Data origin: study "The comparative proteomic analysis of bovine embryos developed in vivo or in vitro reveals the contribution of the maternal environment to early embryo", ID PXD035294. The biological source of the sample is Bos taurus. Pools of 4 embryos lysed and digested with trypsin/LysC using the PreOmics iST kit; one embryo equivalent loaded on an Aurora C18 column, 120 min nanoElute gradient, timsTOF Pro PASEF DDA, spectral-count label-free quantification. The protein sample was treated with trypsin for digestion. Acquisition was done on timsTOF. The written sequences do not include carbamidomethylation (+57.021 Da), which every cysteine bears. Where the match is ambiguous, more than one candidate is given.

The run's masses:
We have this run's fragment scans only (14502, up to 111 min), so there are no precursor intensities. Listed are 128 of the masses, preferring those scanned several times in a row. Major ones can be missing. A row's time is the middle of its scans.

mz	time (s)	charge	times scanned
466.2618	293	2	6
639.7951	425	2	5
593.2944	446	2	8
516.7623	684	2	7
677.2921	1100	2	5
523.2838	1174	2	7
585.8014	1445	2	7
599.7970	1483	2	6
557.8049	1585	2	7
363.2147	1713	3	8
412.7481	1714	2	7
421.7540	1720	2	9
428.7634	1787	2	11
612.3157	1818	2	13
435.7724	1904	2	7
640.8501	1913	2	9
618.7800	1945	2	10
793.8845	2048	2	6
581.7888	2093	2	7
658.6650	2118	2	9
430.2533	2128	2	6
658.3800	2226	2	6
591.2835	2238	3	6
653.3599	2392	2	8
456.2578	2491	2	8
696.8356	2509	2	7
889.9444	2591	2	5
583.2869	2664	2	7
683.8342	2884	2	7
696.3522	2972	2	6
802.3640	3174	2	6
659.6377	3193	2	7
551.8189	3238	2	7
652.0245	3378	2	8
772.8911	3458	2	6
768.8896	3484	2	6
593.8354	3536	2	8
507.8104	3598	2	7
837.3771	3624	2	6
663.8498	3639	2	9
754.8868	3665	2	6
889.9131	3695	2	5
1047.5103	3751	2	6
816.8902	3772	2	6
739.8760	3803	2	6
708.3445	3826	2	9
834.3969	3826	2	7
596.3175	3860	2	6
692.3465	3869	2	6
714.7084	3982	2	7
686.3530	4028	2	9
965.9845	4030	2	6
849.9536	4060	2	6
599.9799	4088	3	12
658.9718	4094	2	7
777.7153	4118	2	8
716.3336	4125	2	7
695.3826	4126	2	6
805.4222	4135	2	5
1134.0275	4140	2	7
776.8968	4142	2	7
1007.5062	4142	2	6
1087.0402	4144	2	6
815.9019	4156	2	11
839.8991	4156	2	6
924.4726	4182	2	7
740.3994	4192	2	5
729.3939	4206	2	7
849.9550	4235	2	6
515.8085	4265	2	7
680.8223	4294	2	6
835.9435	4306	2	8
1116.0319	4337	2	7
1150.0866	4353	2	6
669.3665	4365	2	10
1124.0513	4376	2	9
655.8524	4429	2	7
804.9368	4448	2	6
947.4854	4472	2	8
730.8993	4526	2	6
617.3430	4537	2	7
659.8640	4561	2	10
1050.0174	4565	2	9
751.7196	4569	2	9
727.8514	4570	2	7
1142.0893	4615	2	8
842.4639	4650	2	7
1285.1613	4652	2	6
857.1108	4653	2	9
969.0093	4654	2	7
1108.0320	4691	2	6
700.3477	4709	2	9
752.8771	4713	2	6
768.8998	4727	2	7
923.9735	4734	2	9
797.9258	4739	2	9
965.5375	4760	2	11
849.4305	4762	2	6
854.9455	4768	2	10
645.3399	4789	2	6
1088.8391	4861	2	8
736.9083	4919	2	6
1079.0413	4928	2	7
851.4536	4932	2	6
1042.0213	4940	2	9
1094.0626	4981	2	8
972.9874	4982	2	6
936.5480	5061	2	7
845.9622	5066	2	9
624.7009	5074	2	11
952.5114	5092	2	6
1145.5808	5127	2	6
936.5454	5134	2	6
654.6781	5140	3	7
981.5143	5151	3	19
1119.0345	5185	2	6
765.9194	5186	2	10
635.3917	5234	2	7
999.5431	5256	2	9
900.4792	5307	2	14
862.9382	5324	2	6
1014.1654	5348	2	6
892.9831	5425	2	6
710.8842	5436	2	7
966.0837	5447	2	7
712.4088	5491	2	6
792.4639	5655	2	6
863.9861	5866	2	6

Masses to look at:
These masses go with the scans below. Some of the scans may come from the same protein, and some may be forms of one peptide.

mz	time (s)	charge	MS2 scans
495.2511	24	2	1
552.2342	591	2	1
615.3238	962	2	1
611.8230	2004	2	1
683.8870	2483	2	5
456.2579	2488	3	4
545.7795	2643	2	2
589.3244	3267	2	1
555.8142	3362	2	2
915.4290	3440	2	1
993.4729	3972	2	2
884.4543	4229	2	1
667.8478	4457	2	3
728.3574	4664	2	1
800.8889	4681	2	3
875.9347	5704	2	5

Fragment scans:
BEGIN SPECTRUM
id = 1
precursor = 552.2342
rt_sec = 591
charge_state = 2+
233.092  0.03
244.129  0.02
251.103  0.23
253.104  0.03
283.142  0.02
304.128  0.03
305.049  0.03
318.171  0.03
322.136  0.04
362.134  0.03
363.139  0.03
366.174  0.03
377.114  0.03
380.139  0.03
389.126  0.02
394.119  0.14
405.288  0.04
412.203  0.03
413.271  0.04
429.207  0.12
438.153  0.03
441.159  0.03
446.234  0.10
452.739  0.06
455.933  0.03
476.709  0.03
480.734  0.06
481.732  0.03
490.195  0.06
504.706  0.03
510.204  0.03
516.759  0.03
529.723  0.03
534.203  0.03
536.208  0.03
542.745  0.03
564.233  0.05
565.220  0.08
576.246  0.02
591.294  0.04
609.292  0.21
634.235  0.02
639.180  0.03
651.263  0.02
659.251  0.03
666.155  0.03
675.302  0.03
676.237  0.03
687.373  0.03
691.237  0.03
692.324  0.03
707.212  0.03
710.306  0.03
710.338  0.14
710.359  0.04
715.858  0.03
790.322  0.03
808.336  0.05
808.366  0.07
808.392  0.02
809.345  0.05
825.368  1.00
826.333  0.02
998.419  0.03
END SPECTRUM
Labelled peaks: 318.171 y3; 446.234 y4; 609.292 y5; 710.338 y6; 825.368 y7; 394.119 b3; 244.129 y2-NH3; 429.207 y4-NH3; 692.324 y6-H2O; 808.336 y7-NH3; 251.103 a2; 380.139 internal-YDT
Rank 1: DYDTYQGNK
Conf.: secure
Alternative assignments: none

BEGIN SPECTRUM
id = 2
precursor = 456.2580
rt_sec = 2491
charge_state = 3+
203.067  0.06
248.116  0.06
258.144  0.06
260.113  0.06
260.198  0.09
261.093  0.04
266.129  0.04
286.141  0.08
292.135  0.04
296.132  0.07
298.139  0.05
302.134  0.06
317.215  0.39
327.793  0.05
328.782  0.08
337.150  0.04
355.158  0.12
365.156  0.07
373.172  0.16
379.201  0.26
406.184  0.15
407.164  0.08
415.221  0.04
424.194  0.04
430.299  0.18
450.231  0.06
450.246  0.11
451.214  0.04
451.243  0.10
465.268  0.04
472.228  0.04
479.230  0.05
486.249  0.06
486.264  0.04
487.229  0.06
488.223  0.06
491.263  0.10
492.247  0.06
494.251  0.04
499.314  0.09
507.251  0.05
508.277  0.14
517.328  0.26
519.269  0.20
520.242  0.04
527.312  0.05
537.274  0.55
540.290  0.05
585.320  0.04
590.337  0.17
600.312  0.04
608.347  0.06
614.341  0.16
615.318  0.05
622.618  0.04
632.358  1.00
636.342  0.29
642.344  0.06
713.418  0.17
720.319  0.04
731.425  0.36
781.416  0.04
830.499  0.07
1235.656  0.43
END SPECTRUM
Labelled peaks: 260.198 y2; 317.215 y3; 430.299 y4; 517.328 y5; 632.358 y6; 731.425 y7; 830.499 y8; 379.201 b3; 450.246 b4; 537.274 b5; 636.342 b6; 499.314 y5-H2O; 614.341 y6-H2O; 713.418 y7-H2O; 486.264 y10-NH3++; 1235.656 y12-H2O; 519.269 b5-H2O; 520.242 b5-NH3; 608.347 a6; 258.144 internal-ASV; 296.132 internal-HAS; 302.134 internal-VDS; 373.172 internal-DSLG; 424.194 internal-QHAS
Rank 1: IQHASVVDSLGLK
Conf.: secure
Alternative assignments: none

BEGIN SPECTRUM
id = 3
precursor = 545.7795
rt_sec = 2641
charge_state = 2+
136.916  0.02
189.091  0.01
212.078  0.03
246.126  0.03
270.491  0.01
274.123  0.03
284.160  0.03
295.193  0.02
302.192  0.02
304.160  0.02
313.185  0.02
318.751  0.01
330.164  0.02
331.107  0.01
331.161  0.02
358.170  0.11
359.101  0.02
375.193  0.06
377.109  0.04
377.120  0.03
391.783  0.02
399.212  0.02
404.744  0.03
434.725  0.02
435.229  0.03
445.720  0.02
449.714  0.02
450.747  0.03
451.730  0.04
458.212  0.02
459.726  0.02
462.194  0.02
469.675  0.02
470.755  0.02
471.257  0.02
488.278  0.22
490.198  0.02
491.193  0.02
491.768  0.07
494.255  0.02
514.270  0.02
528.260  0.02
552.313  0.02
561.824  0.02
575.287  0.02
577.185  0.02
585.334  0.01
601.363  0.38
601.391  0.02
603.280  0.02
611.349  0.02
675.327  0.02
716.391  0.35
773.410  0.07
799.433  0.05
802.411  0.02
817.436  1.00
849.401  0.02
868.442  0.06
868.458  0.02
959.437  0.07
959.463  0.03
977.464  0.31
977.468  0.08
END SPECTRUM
Labelled peaks: 304.160 y2; 375.193 y3; 488.278 y4; 601.363 y5; 716.391 y6; 817.436 y7; 977.468 y8; 274.123 b2; 490.198 b4; 603.280 b5; 358.170 y3-NH3; 471.257 y4-NH3; 799.433 y7-H2O; 959.463 y8-H2O; 246.126 a2; 575.287 a5; 330.164 internal-TDL; 359.101 internal-CTD-H2O; 377.109 internal-CTD
Rank 1: LCTDLLAER
Conf.: secure
Alternative assignments: none

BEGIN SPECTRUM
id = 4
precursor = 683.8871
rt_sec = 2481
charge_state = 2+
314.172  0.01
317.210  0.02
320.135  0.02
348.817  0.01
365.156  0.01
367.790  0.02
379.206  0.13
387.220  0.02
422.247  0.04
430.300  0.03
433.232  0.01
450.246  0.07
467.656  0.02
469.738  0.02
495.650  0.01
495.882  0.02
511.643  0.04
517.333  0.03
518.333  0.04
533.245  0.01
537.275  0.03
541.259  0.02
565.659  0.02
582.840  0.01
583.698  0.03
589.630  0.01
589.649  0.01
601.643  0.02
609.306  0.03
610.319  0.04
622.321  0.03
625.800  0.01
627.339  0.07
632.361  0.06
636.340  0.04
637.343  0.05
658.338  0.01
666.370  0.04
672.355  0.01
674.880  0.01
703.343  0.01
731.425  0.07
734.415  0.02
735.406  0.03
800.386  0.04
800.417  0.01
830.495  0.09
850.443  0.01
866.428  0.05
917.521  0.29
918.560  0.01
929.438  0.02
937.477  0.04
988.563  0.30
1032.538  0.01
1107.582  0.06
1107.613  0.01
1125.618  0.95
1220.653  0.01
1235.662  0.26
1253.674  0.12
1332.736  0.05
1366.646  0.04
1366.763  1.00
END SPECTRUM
The same neutral mass as scan 2, in a different charge state and at about the same time. Shared peaks include scan 2's b4, b5, b6, y4, y5, y6, y7 and y8.
Labelled peaks: 430.300 y4; 517.333 y5; 632.361 y6; 731.425 y7; 830.495 y8; 917.521 y9; 988.563 y10; 1125.618 y11; 1253.674 y12; 627.339 y12++; 379.206 b3; 450.246 b4; 537.275 b5; 636.340 b6; 735.406 b7; 850.443 b8; 937.477 b9; 1107.582 b11; 1220.653 b12; 1107.613 y11-H2O; 1235.662 y12-H2O; 1032.538 b10-H2O; 422.247 a4; 674.880 p-H2O++; 1366.763 p
Rank 1: IQHASVVDSLGLK
Conf.: secure
Alternative assignments: none

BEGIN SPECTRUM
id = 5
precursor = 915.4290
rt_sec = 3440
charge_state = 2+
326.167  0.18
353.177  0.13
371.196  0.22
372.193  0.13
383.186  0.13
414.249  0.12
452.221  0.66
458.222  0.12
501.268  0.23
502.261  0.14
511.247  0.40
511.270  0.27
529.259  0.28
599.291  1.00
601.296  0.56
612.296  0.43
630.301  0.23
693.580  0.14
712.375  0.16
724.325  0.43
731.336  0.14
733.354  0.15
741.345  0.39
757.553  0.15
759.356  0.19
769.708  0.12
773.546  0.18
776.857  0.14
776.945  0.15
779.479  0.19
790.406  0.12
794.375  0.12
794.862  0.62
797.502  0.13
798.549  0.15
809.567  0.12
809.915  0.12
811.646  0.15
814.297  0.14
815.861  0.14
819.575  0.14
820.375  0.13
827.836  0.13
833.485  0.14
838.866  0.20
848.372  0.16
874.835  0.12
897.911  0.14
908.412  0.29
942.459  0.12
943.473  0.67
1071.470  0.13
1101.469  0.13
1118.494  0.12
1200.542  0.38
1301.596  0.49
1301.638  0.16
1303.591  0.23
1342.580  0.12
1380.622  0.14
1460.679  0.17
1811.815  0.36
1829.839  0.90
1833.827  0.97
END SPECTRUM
Labelled peaks: 452.221 y3; 599.291 y4; 712.375 y5; 942.459 y7; 1200.542 y9; 1301.596 y10; 794.375 y13++; 371.196 b3; 458.222 b4; 529.259 b5; 630.301 b6; 759.356 b7; 1118.494 b10; 353.177 b3-H2O; 511.247 b5-H2O; 612.296 b6-H2O; 741.345 b7-H2O; 1101.469 b10-NH3; 501.268 a5; 1829.839 p
Rank 1: EIQSATEETELFYNR
Conf.: secure
Alternative assignments: none

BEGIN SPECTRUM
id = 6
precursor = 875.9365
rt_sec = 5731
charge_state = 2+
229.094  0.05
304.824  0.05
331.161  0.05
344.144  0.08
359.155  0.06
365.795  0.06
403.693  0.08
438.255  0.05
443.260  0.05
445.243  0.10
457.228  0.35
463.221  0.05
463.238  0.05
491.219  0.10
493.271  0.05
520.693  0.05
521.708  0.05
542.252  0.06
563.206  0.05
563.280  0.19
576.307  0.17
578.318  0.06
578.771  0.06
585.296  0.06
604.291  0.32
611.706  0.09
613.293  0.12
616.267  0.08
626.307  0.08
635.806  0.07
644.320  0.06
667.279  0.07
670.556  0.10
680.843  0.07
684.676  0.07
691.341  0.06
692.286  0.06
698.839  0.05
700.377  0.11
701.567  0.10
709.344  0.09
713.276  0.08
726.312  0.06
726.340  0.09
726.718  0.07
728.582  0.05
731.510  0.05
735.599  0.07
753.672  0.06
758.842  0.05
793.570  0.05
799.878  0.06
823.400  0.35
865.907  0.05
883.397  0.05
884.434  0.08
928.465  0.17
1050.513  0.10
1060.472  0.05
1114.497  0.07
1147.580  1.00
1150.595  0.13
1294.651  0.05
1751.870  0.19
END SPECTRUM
Labelled peaks: 563.280 y5; 726.340 y6; 823.400 y7; 1050.513 y9; 1147.580 y10; 1294.651 y11; 457.228 b4; 604.291 b5; 928.465 b8; 403.693 y7-NH3++; 344.144 internal-DLD; 585.296 internal-PNLPY
Rank 1: LDLDFPNLPYLMDGK
Conf.: probable
Alternative assignments: none

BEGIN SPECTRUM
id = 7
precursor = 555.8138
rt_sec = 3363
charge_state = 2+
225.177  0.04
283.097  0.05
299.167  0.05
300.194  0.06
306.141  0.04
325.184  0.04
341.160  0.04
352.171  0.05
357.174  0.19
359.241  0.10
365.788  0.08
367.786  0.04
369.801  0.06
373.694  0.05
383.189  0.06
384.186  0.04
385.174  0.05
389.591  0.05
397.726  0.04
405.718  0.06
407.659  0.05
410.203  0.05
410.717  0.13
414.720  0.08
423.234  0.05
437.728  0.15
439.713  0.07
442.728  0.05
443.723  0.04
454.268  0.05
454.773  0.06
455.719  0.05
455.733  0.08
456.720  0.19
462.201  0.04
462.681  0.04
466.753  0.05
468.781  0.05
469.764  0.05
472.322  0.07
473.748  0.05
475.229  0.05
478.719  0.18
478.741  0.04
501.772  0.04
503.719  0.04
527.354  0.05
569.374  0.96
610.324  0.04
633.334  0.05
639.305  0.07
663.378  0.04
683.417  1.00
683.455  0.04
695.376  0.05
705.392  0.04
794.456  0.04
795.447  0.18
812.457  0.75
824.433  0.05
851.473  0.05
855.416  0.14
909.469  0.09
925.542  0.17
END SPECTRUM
Labelled peaks: 359.241 y3; 472.322 y4; 569.374 y5; 683.417 y6; 812.457 y7; 925.542 y8; 299.167 b3; 639.305 b6; 397.726 y7-H2O++; 454.268 y8-H2O++; 410.203 b4-H2O; 325.184 internal-NPL; 357.174 internal-NLE
Rank 1: ANLENPLRLA
Conf.: secure
Alternative assignments: none

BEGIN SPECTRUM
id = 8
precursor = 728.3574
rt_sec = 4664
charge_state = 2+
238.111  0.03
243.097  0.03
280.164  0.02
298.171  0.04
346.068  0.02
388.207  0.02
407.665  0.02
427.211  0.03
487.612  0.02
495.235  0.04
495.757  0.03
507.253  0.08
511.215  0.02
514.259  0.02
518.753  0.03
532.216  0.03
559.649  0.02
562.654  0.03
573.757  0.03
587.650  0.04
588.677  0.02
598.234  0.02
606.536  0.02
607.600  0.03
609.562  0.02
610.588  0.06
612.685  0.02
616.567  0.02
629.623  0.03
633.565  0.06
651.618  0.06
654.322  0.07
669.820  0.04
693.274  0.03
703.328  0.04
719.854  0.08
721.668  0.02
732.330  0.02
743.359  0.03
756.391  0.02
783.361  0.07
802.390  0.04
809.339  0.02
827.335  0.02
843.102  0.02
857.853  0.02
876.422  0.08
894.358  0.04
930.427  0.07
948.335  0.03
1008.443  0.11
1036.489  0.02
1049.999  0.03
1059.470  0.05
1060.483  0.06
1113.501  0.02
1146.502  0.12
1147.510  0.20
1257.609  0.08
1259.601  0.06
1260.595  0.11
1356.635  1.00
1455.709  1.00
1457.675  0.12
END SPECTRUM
Labelled peaks: 507.253 y4; 654.322 y5; 783.361 y6; 930.427 y7; 1059.470 y8; 1146.502 y9; 573.757 y9++; 1356.635 y11; 802.390 b7; 1036.489 b9; 669.820 y11-H2O++; 1455.709 p; 280.164 internal-PLS-H2O; 298.171 internal-PLS; 511.215 internal-FEFS; 703.328 internal-PLSEFE
Rank 1: VPLSEFEFSWSK
Conf.: secure
Alternative assignments: none

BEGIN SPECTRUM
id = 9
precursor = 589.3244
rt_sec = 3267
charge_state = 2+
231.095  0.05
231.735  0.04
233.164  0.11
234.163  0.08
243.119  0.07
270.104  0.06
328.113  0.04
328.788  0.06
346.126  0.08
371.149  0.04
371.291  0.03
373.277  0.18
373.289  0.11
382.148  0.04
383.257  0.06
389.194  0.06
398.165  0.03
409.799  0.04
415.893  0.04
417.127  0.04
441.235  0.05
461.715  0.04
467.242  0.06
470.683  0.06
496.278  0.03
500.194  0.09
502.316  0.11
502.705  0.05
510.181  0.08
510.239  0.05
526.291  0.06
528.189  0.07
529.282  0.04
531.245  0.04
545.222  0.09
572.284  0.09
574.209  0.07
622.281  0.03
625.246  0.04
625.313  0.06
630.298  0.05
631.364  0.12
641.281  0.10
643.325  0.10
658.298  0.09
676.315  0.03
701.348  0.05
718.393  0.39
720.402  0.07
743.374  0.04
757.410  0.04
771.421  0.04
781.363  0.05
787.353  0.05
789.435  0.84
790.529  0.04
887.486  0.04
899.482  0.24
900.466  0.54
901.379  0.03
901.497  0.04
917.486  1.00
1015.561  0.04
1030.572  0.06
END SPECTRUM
Labelled peaks: 373.277 y3; 502.316 y4; 631.364 y5; 718.393 y6; 789.435 y7; 917.486 y8; 1030.572 y9; 676.315 b6; 771.421 y7-H2O; 899.482 y8-H2O; 900.466 y8-NH3; 529.282 b5-H2O; 787.353 b7-H2O; 233.164 a2
Rank 1: FLQASEELLK
Conf.: secure
Alternative assignments: none

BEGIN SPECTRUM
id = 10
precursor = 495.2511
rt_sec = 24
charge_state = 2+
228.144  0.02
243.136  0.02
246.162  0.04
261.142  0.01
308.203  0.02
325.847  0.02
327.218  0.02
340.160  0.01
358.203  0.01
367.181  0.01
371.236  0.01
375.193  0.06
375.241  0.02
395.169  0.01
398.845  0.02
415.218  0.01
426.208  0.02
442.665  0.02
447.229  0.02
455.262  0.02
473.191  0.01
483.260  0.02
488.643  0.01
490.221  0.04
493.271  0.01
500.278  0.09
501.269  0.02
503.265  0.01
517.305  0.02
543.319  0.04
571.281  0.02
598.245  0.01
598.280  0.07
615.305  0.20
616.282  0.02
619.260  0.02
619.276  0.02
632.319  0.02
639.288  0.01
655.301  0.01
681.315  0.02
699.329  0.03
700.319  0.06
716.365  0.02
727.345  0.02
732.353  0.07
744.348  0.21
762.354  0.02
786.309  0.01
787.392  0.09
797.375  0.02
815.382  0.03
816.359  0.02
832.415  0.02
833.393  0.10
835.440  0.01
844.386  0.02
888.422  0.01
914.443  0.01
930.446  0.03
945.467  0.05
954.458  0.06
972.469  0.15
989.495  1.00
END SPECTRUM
Labelled peaks: 375.193 y3; 490.221 y4; 619.260 y5; 732.353 y6; 833.393 y7; 371.236 b3; 500.278 b4; 615.305 b5; 744.348 b6; 815.382 b7; 228.144 y2-H2O; 473.191 y4-NH3; 816.359 y7-NH3; 598.280 b5-NH3; 797.375 b7-H2O; 787.392 a7; 989.495 p
Rank 1: RTLEDEAR
Conf.: secure
Alternative assignments: none

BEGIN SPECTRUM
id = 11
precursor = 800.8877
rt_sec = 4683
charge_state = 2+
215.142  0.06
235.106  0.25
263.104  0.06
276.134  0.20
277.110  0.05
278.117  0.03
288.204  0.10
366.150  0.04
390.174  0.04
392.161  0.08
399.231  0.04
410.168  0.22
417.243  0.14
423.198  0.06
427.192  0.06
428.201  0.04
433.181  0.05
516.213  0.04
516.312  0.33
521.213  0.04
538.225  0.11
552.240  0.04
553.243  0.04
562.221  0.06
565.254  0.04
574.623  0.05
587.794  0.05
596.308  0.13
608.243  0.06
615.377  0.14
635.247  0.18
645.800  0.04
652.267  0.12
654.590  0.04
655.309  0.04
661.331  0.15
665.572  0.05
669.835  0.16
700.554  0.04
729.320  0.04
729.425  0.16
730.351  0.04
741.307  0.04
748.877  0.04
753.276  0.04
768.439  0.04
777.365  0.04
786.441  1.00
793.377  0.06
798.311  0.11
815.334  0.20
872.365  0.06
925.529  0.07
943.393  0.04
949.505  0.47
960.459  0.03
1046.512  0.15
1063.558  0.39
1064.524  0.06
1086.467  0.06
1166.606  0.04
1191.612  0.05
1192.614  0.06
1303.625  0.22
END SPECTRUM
Labelled peaks: 288.204 y2; 417.243 y3; 516.312 y4; 615.377 y5; 729.425 y6; 786.441 y7; 949.505 y8; 1063.558 y9; 1191.612 y10; 596.308 y10++; 669.835 y11++; 263.104 b2; 410.168 b3; 538.225 b4; 652.267 b5; 815.334 b6; 872.365 b7; 399.231 y3-H2O; 768.439 y7-H2O; 1046.512 y9-NH3; 587.794 y10-NH3++; 661.331 y11-NH3++; 392.161 b3-H2O; 521.213 b4-NH3; 635.247 b5-NH3; 798.311 b6-NH3; 235.106 a2; 276.134 internal-FQ; 390.174 internal-FQN; 423.198 internal-FFQ; 1192.614 y10 isotope
Rank 1: DFFQNYGNVVELR
Conf.: secure
Alternative assignments: none

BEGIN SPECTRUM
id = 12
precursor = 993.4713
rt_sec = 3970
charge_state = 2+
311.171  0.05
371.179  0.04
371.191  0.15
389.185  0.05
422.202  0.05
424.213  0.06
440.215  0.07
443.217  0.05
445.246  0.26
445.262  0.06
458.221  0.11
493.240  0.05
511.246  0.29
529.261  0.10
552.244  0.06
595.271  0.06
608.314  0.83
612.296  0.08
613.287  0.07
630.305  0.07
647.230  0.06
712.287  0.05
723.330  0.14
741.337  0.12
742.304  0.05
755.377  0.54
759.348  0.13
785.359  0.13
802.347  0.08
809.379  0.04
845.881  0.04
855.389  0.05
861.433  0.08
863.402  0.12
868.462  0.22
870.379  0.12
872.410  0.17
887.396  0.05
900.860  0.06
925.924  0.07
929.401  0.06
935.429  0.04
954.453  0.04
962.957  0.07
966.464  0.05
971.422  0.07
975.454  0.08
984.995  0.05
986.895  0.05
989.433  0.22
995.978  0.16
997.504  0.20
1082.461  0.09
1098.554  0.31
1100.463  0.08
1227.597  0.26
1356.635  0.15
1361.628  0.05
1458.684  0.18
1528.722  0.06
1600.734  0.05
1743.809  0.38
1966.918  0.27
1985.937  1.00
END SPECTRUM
Compared with scan 5, the neutral mass is about 156.08 Da heavier. Recurring here: that scan's b3, b4, b5, b6 and b7. Moved by the same mass: that scan's y3 to 608.314 (y5 here), y4 to 755.377 (y6 here), y5 to 868.462 (y7 here), y7 to 1098.554 (y9 here), y9 to 1356.635 (y11 here).
Labelled peaks: 445.246 y4; 608.314 y5; 755.377 y6; 868.462 y7; 997.504 y8; 1098.554 y9; 1227.597 y10; 1356.635 y11; 1528.722 y13; 1743.809 y15; 872.410 y15++; 371.191 b3; 458.221 b4; 529.261 b5; 630.305 b6; 759.348 b7; 989.433 b9; 863.402 y15-H2O++; 440.215 b4-H2O; 511.246 b5-H2O; 612.296 b6-H2O; 613.287 b6-NH3; 741.337 b7-H2O; 870.379 b8-H2O; 971.422 b9-H2O; 1100.463 b10-H2O; 925.924 b16-H2O++; 1985.937 p
Rank 1: EIQSATEETELFYNRGV
Conf.: secure
Alternative assignments: none

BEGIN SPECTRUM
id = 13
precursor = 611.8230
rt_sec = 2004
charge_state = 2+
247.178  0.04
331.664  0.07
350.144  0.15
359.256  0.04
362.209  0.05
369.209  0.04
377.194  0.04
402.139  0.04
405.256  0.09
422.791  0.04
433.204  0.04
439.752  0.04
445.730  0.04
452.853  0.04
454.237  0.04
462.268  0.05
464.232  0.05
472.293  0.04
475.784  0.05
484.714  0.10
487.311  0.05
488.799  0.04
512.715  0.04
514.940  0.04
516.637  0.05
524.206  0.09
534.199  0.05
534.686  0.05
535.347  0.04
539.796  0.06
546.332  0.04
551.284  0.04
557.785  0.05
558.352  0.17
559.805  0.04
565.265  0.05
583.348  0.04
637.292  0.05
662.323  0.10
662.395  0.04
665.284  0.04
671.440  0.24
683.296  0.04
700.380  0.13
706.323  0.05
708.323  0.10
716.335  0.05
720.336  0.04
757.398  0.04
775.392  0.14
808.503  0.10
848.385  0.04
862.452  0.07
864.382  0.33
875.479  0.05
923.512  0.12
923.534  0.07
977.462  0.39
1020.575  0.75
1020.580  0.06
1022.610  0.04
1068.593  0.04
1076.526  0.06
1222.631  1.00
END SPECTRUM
Labelled peaks: 558.352 y5; 671.440 y6; 808.503 y7; 923.534 y8; 462.268 y8++; 1020.580 y9; 665.284 b6; 864.382 b8; 977.462 b9; 1076.526 b10; 559.805 y10-NH3++; 534.199 b5-H2O; 637.292 a6; 1222.631 p; 350.144 internal-PDH; 662.323 internal-PDHLAQ
Rank 1: SDPDHLAQLVK
Conf.: secure
Alternative assignments: none

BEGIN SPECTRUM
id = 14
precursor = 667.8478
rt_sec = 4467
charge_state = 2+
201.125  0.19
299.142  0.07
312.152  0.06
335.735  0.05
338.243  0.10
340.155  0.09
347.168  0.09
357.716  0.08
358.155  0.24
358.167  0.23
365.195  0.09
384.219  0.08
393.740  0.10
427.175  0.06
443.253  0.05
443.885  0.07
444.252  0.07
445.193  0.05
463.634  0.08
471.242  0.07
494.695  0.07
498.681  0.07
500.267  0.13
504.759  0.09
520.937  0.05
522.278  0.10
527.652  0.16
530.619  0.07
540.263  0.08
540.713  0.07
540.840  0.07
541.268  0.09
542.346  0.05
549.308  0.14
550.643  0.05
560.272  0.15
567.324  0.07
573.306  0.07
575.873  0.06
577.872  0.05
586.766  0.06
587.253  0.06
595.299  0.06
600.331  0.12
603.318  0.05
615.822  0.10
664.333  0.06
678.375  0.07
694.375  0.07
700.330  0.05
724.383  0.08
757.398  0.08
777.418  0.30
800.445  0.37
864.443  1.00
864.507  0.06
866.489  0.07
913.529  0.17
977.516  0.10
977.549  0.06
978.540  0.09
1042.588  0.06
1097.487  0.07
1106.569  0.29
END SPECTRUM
Labelled peaks: 549.308 y5; 664.333 y6; 777.418 y7; 864.443 y8; 977.549 y9; 1106.569 y10; 358.167 b3; 471.242 b4; 600.331 y6-CH4SO; 913.529 y9-CH4SO; 340.155 b3-H2O; 540.263 b5-H2O; 201.125 a2; 443.253 a4
Rank 1: DLEISIDALM[+15.9949]AK
Conf.: secure
Alternative assignments: none

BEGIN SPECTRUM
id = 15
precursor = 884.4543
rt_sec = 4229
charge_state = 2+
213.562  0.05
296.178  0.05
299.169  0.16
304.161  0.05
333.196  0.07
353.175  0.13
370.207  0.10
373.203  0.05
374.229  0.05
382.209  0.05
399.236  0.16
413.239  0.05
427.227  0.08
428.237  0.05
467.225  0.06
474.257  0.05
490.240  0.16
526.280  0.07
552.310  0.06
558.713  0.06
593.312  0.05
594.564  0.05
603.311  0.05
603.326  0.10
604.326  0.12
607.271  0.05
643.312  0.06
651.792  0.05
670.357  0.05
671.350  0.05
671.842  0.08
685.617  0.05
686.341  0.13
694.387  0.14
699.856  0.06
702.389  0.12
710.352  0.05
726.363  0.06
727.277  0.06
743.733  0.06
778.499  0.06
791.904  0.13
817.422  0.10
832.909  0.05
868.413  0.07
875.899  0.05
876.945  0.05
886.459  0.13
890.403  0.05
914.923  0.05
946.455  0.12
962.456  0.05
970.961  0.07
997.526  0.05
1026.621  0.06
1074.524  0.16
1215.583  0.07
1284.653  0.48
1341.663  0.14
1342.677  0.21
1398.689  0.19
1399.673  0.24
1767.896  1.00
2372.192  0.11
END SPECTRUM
Labelled peaks: 304.161 y2; 490.240 y3; 603.326 y4; 702.389 y5; 817.422 y6; 946.455 y7; 1074.524 y8; 1284.653 y10; 1341.663 y11; 671.350 y11++; 1398.689 y12; 699.856 y12++; 791.904 y14++; 299.169 b3; 370.207 b4; 427.227 b5; 694.387 b8; 726.363 y13-H2O++; 353.175 b4-NH3; 467.225 b6-NH3; 399.236 a5; 1767.896 p; 1342.677 y11 isotope
Rank 1: GQLAGGPIQEDVLWER
Conf.: secure
Alternative assignments: none

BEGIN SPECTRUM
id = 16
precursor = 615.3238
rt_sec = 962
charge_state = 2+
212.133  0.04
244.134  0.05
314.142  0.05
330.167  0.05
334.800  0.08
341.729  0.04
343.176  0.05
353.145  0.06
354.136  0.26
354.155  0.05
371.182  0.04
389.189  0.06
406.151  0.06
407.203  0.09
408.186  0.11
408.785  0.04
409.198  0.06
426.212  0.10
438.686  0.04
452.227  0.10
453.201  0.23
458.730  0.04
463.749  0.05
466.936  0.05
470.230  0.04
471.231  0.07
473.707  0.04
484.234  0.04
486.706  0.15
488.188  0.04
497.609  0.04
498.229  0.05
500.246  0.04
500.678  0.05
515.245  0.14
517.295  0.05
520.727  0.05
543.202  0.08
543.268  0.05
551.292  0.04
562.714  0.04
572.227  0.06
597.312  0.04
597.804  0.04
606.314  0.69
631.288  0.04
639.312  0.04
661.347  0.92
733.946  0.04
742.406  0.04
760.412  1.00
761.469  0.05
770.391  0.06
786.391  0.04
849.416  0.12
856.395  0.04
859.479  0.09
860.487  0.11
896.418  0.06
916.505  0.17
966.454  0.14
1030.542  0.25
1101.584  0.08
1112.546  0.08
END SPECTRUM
Labelled peaks: 517.295 y5; 661.347 y7; 760.412 y8; 859.479 y9; 916.505 y10; 1030.542 y11; 1101.584 y12; 551.292 y12++; 314.142 b3; 470.230 b5; 742.406 y8-H2O; 354.136 b4-NH3; 452.227 b5-H2O; 453.201 b5-NH3; 966.454 b11-H2O; 606.314 p-H2O++
Rank 1: QANGVVGSEAAVK
Conf.: secure
Alternative assignments: none

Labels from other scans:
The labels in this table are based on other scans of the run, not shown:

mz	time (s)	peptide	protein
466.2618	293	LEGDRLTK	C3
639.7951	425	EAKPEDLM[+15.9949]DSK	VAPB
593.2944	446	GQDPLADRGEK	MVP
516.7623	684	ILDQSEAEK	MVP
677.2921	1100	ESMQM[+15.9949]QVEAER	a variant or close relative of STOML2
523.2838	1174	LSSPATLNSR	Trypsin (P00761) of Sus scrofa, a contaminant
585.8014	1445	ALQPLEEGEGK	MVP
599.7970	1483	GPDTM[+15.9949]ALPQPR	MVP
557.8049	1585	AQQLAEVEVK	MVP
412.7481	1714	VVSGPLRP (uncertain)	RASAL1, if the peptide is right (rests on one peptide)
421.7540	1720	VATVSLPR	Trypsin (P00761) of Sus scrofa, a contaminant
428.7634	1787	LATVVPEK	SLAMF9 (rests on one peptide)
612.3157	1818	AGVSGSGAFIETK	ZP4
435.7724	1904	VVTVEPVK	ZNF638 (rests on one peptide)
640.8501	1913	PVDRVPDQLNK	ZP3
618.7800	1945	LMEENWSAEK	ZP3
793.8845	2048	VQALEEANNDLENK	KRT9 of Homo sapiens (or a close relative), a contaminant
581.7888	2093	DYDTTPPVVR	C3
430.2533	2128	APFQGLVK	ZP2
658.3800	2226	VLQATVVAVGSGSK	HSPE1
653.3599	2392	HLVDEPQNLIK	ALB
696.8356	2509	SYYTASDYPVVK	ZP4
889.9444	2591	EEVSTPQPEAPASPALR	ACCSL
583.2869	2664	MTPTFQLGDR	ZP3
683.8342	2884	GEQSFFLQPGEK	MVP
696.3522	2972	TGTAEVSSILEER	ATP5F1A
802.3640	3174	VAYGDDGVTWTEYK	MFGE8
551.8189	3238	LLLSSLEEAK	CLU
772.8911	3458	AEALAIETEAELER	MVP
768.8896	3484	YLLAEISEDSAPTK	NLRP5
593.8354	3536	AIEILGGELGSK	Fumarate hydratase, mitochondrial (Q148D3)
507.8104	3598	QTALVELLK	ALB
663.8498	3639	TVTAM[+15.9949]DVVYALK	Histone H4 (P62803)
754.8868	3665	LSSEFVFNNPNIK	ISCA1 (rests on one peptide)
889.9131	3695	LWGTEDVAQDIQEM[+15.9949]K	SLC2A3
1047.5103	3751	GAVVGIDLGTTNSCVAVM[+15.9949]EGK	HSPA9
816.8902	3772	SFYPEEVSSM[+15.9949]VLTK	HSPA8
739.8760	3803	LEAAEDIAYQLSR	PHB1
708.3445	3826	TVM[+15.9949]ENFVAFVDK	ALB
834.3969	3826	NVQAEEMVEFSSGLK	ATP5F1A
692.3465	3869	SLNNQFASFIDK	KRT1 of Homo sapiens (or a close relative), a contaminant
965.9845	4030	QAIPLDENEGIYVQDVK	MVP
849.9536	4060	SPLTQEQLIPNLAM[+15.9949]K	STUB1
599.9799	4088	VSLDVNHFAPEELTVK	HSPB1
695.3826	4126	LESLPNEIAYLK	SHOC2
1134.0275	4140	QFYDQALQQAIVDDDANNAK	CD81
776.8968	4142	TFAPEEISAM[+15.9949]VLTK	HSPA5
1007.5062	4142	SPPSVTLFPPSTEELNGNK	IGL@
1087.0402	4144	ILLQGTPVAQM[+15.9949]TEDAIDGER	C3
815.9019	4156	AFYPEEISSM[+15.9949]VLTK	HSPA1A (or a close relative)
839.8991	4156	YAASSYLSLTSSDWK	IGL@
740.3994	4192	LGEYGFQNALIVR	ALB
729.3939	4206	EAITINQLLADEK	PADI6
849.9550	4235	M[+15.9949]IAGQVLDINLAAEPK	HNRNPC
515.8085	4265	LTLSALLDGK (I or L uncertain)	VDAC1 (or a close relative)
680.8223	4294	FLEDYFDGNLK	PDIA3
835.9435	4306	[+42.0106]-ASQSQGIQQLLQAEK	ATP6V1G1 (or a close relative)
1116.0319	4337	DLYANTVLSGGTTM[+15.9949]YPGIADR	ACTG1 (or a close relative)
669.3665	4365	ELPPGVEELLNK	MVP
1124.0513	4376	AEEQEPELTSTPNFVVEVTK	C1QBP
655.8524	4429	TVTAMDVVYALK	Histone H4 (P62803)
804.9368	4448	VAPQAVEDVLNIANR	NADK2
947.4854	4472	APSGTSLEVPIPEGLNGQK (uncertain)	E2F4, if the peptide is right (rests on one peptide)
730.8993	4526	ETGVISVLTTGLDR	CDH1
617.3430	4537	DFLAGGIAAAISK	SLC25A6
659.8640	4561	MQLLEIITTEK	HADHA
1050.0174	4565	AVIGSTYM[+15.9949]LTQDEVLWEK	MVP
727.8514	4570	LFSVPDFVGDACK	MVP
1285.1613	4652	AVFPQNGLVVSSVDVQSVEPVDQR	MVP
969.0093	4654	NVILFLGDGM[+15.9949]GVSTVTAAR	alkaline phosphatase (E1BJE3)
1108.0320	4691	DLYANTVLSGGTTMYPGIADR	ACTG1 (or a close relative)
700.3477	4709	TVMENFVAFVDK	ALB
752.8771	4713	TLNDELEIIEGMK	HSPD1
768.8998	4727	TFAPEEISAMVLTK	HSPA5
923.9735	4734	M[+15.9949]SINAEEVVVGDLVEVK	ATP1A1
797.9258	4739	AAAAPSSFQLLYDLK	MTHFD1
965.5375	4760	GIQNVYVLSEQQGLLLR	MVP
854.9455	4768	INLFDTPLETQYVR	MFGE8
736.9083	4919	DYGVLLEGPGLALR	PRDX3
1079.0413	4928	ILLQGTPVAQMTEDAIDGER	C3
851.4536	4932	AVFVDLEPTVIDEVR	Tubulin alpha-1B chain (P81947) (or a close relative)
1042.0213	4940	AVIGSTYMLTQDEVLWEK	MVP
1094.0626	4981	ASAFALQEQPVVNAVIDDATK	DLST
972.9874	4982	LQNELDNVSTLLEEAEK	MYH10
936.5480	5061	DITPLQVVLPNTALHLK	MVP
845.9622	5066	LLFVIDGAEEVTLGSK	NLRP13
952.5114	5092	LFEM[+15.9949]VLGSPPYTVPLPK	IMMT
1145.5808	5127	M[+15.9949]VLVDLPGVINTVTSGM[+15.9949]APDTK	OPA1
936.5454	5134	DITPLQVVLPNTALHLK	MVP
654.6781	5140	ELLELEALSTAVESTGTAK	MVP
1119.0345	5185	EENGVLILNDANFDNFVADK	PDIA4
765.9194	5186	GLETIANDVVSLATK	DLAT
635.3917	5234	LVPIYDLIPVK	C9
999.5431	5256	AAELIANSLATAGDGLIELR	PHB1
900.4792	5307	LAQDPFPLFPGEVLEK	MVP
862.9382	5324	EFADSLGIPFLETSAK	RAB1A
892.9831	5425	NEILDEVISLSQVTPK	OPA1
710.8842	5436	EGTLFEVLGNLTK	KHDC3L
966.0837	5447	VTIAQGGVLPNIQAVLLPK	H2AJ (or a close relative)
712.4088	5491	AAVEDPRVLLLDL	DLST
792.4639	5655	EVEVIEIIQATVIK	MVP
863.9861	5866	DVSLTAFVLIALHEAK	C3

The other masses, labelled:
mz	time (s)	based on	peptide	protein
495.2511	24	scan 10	RTLEDEAR	MYH9
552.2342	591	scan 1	DYDTYQGNK	ACCSL
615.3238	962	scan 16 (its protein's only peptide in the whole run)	QANGVVGSEAAVK	SEC63 (rests on one peptide)
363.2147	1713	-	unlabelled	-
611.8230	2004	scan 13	SDPDHLAQLVK	MYO6
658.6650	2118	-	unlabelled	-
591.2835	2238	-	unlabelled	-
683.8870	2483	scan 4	IQHASVVDSLGLK	ZP2
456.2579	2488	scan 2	IQHASVVDSLGLK	ZP2
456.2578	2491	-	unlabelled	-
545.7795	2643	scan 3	LCTDLLAER	ACCSL
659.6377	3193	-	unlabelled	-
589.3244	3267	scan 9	FLQASEELLK	NME2
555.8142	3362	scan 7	ANLENPLRLA	PDHX
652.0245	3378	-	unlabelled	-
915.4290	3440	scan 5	EIQSATEETELFYNR	SFXN4
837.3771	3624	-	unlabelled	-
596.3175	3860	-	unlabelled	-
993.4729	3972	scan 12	EIQSATEETELFYNRGV	SFXN4
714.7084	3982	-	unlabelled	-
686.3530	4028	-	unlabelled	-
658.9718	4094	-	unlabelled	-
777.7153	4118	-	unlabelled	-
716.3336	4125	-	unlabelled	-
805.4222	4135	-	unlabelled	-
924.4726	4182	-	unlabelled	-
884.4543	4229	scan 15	GQLAGGPIQEDVLWER	CARS2
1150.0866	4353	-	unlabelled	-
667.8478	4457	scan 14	DLEISIDALM[+15.9949]AK	MYO6
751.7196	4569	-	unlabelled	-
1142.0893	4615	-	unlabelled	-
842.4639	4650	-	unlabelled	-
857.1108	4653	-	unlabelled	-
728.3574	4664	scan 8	VPLSEFEFSWSK	DDX18
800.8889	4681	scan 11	DFFQNYGNVVELR	G3BP1
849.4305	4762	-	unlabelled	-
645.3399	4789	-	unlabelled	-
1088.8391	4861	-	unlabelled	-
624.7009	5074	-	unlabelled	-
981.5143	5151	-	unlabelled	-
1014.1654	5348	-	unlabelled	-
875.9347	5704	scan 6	LDLDFPNLPYLMDGK	GSTM3

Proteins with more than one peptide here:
- Scans 1 and 3: 2 peptides of 1-aminocyclopropane-1-carboxylate synthase homolog (inactive) like (ACCSL, A0AAA9T1J8). These scans cover residues 289-297 and 317-325 of its 723 residues.
- Scans 5 and 12: 2 peptides of Sideroflexin-4 (SFXN4, Q3T0M2). These scans cover residues 297-313 of its 313 residues.
- Scans 13 and 14: 2 peptides of Unconventional myosin-VI (MYO6, E1BPK6). These scans cover residues 772-782 and 873-884 of its 1295 residues.